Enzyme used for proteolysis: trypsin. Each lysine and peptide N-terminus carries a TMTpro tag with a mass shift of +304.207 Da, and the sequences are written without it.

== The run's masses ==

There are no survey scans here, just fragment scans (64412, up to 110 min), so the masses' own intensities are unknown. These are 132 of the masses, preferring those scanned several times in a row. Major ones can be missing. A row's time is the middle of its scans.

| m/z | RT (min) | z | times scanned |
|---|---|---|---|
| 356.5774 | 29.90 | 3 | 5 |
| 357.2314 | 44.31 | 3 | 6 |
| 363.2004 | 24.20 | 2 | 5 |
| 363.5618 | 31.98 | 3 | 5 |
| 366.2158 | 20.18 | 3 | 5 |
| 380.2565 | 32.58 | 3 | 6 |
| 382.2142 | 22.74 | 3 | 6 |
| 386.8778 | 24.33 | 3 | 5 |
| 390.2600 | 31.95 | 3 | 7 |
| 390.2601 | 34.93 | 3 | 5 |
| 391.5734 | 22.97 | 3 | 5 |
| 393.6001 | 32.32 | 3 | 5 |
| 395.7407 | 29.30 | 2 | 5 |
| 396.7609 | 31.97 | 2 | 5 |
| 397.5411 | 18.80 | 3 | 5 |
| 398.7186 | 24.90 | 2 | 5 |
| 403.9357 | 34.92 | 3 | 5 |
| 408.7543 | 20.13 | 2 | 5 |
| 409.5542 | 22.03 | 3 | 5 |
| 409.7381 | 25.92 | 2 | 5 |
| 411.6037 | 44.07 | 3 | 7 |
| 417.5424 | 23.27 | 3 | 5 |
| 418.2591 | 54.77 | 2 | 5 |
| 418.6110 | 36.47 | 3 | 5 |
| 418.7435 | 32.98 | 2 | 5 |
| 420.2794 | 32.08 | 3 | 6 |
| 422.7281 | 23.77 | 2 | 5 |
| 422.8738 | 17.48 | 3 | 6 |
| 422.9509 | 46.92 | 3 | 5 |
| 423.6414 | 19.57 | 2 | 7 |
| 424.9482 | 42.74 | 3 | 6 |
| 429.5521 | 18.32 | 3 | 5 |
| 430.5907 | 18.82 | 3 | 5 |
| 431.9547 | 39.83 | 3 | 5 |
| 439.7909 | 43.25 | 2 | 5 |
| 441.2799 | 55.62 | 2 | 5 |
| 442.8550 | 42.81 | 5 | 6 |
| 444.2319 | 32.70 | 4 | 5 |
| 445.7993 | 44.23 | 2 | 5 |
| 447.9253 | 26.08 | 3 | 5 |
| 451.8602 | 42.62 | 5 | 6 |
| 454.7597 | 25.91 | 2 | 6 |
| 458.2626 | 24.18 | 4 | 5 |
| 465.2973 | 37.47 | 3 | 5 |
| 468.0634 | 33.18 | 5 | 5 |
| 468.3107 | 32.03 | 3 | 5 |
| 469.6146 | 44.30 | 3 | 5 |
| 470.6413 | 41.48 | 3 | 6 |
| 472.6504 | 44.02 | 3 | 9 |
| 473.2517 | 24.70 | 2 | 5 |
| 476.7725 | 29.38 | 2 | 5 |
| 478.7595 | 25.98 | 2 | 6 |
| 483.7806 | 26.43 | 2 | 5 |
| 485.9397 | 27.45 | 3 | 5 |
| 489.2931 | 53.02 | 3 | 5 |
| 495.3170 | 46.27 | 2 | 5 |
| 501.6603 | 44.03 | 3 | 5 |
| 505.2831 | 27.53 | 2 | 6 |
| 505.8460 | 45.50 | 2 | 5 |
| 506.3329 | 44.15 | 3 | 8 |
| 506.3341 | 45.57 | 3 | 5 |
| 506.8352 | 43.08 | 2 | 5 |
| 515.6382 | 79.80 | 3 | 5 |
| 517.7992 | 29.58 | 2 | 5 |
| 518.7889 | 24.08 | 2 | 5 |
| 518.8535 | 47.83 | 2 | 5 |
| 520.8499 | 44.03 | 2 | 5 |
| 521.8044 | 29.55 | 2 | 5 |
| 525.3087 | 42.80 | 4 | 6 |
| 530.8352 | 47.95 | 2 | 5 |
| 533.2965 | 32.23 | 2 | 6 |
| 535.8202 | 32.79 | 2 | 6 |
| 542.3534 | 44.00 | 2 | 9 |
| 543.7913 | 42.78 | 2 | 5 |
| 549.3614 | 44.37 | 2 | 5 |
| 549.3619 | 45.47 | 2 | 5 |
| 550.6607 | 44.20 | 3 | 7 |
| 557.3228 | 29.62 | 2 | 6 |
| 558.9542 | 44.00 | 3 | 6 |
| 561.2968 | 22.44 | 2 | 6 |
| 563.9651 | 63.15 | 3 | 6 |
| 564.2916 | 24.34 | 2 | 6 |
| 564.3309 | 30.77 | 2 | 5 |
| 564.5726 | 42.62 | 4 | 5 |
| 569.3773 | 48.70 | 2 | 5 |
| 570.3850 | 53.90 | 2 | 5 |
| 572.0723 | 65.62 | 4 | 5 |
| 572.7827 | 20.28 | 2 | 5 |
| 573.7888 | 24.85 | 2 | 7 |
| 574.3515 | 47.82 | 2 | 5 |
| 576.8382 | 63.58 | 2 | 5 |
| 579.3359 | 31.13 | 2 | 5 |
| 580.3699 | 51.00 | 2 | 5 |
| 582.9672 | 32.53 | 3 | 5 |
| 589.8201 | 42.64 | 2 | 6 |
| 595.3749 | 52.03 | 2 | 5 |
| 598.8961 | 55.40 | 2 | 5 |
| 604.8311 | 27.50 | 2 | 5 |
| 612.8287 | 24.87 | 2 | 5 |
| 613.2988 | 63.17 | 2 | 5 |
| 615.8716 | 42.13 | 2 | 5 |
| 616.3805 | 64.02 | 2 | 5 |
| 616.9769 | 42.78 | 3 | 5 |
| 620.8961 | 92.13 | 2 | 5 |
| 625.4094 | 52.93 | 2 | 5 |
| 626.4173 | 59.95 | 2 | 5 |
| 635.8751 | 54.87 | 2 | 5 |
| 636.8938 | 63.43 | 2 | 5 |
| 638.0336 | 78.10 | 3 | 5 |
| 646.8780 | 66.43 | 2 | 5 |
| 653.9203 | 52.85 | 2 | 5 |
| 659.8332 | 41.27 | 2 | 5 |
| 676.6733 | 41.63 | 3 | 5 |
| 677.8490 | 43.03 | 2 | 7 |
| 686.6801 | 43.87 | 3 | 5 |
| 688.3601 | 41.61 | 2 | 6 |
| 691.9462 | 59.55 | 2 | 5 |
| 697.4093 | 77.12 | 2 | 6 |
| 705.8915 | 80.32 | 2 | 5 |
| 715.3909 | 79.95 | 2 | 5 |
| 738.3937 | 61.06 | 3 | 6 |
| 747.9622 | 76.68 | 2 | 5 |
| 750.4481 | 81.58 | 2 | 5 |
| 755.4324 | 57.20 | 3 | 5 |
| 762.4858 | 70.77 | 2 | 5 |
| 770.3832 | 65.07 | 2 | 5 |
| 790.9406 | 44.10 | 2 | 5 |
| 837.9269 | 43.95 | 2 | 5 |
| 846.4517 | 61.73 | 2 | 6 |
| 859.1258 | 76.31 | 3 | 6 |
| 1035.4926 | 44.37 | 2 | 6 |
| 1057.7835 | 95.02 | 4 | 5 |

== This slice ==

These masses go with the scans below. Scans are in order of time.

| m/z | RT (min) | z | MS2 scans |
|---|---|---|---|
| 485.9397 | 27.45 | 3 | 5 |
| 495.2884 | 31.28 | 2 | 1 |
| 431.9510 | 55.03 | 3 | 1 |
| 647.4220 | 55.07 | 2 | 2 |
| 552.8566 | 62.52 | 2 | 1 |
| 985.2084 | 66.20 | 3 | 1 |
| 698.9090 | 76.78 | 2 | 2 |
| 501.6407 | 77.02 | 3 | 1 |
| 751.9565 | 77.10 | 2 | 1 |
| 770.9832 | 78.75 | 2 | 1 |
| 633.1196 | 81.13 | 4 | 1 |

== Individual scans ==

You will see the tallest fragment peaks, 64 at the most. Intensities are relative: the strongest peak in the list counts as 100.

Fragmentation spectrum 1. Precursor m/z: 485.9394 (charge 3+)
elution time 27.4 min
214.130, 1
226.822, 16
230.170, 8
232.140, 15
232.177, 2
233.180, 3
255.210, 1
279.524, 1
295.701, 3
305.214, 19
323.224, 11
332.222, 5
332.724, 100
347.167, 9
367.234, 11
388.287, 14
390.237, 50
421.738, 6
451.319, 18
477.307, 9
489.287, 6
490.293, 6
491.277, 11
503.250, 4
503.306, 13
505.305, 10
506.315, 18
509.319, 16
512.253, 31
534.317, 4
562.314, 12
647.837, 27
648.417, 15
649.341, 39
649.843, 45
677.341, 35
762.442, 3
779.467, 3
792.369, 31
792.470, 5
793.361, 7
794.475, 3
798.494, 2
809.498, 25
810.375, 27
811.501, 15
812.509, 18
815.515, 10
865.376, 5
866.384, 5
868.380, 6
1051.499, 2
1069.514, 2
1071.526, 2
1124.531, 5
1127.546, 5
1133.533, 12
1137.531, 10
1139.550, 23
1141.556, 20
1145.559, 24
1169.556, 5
Peaks accounted for: 295.701 y2-NH3++, 305.214 cleaved tag, 332.724 y3++, 390.237 y4++, 451.319 y1, 491.277 b2, 503.250 b7++, 534.317 a3, 562.314 b3, 677.341 b4, 762.442 y4-NH3, 779.467 y4, 792.369 b5
Match: GEADN(deam)GRK
Confidence: firm
Other candidates: none

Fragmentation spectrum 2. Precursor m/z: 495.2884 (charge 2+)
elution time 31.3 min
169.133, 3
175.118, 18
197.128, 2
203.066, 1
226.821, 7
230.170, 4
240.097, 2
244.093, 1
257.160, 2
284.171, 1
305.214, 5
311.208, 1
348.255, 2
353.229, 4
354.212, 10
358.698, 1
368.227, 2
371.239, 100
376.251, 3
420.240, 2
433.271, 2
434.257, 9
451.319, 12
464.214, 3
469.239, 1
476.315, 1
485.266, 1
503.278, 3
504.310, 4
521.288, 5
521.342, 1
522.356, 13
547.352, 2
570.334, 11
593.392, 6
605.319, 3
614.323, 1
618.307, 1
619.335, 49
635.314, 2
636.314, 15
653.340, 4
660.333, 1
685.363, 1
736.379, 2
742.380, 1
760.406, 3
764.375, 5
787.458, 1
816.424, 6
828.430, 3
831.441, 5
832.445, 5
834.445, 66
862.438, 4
Peaks accounted for: 169.133 internal PV-CO, 175.118 y1, 197.128 internal PV, 244.093 internal GAD, 257.160 y2-NH3, 305.214 cleaved tag, 348.255 a1, 353.229 y3-H2O, 354.212 y3-NH3, 371.239 y3, 376.251 b1, 433.271 b2, 469.239 y4-NH3, 476.315 a3, 504.310 b3, 614.323 y6, 619.335 b4
Match: AGADPVR
Confidence: firm
Other candidates: none

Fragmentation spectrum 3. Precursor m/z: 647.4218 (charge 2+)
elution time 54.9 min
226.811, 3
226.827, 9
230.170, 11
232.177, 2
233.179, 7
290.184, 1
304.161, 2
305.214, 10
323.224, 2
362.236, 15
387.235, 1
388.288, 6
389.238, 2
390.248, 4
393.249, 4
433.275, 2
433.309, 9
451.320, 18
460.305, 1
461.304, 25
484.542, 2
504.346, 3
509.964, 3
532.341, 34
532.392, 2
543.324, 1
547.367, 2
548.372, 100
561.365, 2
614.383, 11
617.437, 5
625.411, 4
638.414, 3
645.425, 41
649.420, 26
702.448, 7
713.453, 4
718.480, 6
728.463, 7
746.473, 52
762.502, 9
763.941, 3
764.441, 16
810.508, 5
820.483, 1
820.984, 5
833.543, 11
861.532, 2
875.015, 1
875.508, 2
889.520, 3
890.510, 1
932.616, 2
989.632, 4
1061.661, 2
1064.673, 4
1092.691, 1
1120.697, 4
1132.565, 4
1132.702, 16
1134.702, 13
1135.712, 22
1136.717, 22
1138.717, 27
Peaks accounted for: 305.214 cleaved tag, 362.236 b1, 433.309 a2, 451.320 y1, 461.304 b2, 504.346 a3, 532.341 b3, 548.372 y2, 638.414 parent-H2O++, 645.425 b4, 649.420 y3, 718.480 a5, 728.463 b5-H2O, 746.473 b5, 762.502 y4, 833.543 y5, 932.616 y6
Match: GVALTPK
Confidence: firm
Other candidates: none

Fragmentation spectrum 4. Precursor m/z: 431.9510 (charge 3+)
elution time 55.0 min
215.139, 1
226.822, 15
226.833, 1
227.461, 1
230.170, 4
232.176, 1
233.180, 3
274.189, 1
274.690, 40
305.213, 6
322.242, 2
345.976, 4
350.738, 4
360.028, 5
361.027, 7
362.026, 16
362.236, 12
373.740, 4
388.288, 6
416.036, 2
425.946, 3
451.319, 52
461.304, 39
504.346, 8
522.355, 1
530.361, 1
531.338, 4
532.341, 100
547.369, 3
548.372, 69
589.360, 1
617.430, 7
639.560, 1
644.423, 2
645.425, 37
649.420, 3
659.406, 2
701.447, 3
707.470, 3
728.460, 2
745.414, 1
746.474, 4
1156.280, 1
The same neutral mass as scan 3, in a different charge state and at about the same time. Recurring here: that scan's b1, b2, b3, b4, b5, y1, y2 and y3.
Peaks accounted for: 215.139 internal LT, 274.690 y2++, 305.213 cleaved tag, 362.236 b1, 425.946 parent-H2O+++, 451.319 y1, 461.304 b2, 504.346 a3, 530.361 y2-H2O, 532.341 b3, 548.372 y2, 617.430 a4, 645.425 b4, 649.420 y3, 728.460 b5-H2O, 746.474 b5
Match: GVALTPK
Confidence: firm
Other candidates: none

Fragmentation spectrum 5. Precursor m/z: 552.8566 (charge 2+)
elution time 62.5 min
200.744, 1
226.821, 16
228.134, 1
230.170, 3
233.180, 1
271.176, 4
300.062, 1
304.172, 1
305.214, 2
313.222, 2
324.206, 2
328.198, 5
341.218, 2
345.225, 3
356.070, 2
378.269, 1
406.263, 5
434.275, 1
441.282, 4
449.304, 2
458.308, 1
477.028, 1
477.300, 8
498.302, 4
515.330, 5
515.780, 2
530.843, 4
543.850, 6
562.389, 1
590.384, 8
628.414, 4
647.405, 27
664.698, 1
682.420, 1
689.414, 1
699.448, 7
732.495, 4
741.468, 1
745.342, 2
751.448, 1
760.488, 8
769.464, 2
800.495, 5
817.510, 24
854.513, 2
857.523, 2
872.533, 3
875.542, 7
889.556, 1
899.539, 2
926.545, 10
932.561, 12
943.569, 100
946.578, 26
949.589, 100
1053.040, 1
Peaks accounted for: 228.134 internal GLG, 271.176 y2-NH3, 305.214 cleaved tag, 328.198 y3-NH3, 341.218 internal LGLG, 345.225 y3, 378.269 a1, 406.263 b1, 441.282 y4-NH3, 449.304 a2, 458.308 y4, 477.300 b2, 498.302 y5-NH3, 515.330 y5, 543.850 parent-H2O++, 562.389 a3, 590.384 b3, 628.414 y6, 647.405 b4, 682.420 y7-NH3, 699.448 y7, 732.495 a5, 760.488 b5, 817.510 b6
Match: TALGLGIR
Confidence: firm
Other candidates: none

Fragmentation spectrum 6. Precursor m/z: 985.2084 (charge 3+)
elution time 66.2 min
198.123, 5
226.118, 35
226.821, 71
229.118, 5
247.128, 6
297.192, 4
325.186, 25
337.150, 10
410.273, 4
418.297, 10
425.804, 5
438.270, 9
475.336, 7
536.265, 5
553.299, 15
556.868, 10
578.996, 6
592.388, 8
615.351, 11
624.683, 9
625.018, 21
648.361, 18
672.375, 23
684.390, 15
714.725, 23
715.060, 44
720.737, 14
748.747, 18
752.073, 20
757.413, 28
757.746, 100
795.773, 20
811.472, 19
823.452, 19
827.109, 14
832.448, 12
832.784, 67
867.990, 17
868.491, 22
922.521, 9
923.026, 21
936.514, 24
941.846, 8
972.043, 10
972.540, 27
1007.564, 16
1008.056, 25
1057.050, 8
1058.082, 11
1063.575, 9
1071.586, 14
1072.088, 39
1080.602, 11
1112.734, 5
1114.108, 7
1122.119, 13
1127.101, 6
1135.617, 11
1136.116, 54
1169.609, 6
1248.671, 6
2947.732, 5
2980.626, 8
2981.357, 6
Peaks accounted for: 229.118 y2-H2O, 247.128 y2, 418.297 b1, 425.804 b2++, 475.336 b3++, 556.868 b4++, 592.388 b5++, 684.390 y6, 867.990 b10++, 868.491 b10++ isotope, 936.514 b11++, 972.043 b12++, 1007.564 b13++, 1071.586 b14++, 1112.734 b4, 1127.101 b15-NH3++, 1135.617 b15++
Match: LKVYAGNEHNHAAQQPQVLDI
Confidence: firm
Other candidates: none

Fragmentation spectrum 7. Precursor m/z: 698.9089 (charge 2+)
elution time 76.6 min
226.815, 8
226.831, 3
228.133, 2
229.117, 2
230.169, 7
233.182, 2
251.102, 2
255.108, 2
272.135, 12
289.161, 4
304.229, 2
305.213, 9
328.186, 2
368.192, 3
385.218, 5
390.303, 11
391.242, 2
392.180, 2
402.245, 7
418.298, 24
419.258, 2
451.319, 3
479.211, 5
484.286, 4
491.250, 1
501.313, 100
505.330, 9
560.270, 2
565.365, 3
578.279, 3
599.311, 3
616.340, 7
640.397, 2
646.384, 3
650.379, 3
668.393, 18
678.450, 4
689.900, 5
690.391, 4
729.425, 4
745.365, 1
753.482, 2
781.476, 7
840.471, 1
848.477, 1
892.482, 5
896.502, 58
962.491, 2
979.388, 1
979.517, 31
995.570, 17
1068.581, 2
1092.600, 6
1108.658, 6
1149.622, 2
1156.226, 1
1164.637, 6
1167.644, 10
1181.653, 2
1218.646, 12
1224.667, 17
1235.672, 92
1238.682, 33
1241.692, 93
Peaks accounted for: 228.133 internal LN, 229.117 internal ID, 251.102 internal SY, 272.135 y2-NH3, 289.161 y2, 305.213 cleaved tag, 328.186 internal IDV, 385.218 y3-NH3, 390.303 a1, 392.180 internal YID, 402.245 y3, 418.298 b1, 479.211 internal SYID, 484.286 y4-NH3, 491.250 internal YIDV, 501.313 y4, 505.330 b2, 599.311 y5-NH3, 616.340 y5, 640.397 a3, 650.379 b3-H2O, 668.393 b3, 689.900 parent-H2O++, 690.391 parent-NH3++, 729.425 y6, 753.482 a4, 781.476 b4, 892.482 y7, 896.502 b5, 962.491 y8-NH3, 979.517 y8, 995.570 b6, 1108.658 b7
Match: ISYIDVLNR
Confidence: firm
Other candidates: none

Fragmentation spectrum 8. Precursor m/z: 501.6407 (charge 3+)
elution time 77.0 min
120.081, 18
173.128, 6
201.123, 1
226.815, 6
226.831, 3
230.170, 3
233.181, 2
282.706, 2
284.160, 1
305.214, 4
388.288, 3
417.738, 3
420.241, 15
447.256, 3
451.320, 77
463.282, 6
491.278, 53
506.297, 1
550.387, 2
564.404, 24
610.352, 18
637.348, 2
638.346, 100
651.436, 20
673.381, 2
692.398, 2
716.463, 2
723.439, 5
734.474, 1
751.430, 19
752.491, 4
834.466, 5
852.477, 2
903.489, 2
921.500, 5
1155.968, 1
Peaks accounted for: 120.081 immonium F, 173.128 internal SL-CO, 201.123 internal SL, 282.706 y2++, 305.214 cleaved tag, 420.241 b1, 451.320 y1, 463.282 a2, 491.278 b2, 564.404 y2, 610.352 a3, 638.346 b3, 651.436 y3, 723.439 a4, 734.474 y4-H2O, 751.430 b4, 752.491 y4, 834.466 b5-H2O, 852.477 b5, 921.500 b6-H2O
Match: DAFLTSLK
Confidence: firm
Other candidates: none

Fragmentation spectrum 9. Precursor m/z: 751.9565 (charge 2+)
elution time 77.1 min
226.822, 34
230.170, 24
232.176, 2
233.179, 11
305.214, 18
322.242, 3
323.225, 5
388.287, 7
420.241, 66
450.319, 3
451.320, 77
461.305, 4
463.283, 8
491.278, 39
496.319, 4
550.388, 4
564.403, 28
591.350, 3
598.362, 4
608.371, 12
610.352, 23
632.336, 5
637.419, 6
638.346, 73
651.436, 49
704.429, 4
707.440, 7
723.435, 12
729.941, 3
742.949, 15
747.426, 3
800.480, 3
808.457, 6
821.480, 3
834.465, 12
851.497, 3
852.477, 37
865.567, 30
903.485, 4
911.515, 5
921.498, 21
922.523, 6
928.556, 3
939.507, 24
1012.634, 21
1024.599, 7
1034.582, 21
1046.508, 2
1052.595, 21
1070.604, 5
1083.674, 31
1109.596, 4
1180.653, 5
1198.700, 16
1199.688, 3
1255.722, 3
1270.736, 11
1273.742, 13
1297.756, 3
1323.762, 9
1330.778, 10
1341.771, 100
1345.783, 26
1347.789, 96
Same neutral mass as scan 8, at another charge and at about the same time. The peaks in common include that scan's b1, b2, b3, b5, y1, y2 and y3.
Peaks accounted for: 305.214 cleaved tag, 420.241 b1, 451.320 y1, 463.283 a2, 491.278 b2, 564.403 y2, 610.352 a3, 638.346 b3, 651.436 y3, 742.949 parent-H2O++, 834.465 b5-H2O, 852.477 b5, 865.567 y5, 911.515 a6, 921.498 b6-H2O, 939.507 b6, 1012.634 y6, 1024.599 a7, 1034.582 b7-H2O, 1052.595 b7, 1083.674 y7
Match: DAFLTSLK
Confidence: firm
Other candidates: none

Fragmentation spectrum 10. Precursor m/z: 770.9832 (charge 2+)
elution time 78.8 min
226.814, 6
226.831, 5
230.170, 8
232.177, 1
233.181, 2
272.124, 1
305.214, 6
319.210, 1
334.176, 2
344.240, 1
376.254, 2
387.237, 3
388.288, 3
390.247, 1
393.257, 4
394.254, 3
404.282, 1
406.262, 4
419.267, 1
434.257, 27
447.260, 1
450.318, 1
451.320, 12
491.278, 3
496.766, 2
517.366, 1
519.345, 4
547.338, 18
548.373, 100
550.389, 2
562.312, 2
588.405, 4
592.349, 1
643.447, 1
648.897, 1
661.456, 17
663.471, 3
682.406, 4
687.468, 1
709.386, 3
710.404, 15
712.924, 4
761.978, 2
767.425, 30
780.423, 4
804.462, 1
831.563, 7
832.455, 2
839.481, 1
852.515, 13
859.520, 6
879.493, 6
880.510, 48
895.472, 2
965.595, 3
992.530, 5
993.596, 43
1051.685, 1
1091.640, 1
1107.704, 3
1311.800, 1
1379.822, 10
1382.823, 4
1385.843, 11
Peaks accounted for: 305.214 cleaved tag, 334.176 internal LYG, 406.262 a1, 434.257 b1, 447.260 internal LYGI, 451.320 y1, 519.345 a2, 547.338 b2, 548.373 y2, 643.447 y3-H2O, 661.456 y3, 682.406 a3, 710.404 b3, 761.978 parent-H2O++, 767.425 b4, 831.563 y5, 852.515 a5, 880.510 b5, 965.595 a6, 993.596 b6, 1107.704 y7
Match: ELYGIIPK
Confidence: firm
Other candidates: none
Probable co-eluting peptide: ADAFAVIVK, charge 2, m/z 771.48; its peaks: 491.278 b2, 550.389 y2, 562.312 b3, 663.471 y3, 709.386 b4, 780.423 b5, 879.493 b6, 1051.685 y7, 1091.640 b8

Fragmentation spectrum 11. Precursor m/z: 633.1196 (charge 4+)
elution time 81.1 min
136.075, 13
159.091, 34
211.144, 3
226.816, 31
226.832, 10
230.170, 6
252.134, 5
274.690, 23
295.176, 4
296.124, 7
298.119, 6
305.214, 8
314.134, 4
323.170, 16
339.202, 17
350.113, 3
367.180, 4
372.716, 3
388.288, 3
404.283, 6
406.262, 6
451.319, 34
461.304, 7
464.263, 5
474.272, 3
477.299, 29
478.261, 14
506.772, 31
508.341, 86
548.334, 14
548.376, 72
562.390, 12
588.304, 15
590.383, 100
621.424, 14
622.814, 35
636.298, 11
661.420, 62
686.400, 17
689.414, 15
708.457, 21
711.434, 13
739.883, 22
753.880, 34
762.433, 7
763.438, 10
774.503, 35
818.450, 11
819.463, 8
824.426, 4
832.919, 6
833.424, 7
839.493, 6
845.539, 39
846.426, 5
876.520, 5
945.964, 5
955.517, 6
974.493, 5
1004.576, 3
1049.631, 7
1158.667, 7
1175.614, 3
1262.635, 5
Peaks accounted for: 136.075 immonium Y, 252.134 internal PGP, 274.690 y2++, 296.124 internal PSE-H2O, 305.214 cleaved tag, 314.134 internal PSE, 323.170 internal PGPA, 339.202 internal PLQ, 404.283 b1, 451.319 y1, 461.304 b2, 548.334 b3, 548.376 y2, 661.420 b4, 686.400 y10++, 711.434 y3, 774.503 b5, 839.493 y4, 845.539 b6, 1049.631 y6, 1158.667 b9
Match: VGSILAPSEPGPAPLQYPK
Confidence: firm
Other candidates: none
Probable co-eluting peptide: GVIDEHGYSPFWQSLGK, charge 4, m/z 632.84; its peaks: 508.341 y2, 621.424 y3, 689.414 b4, 708.457 y4, 955.517 b6, 1262.635 b9

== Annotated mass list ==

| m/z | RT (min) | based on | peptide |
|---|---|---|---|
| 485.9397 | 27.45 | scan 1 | GEADN(deam)GRK |
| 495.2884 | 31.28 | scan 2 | AGADPVR |
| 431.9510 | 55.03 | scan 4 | GVALTPK |
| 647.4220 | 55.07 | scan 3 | GVALTPK |
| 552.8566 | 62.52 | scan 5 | TALGLGIR |
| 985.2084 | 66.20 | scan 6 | LKVYAGNEHNHAAQQPQVLDI |
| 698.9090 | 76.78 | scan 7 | ISYIDVLNR |
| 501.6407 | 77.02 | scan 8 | DAFLTSLK |
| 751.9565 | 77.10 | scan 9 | DAFLTSLK |
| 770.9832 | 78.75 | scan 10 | ELYGIIPK |
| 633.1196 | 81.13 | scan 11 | VGSILAPSEPGPAPLQYPK |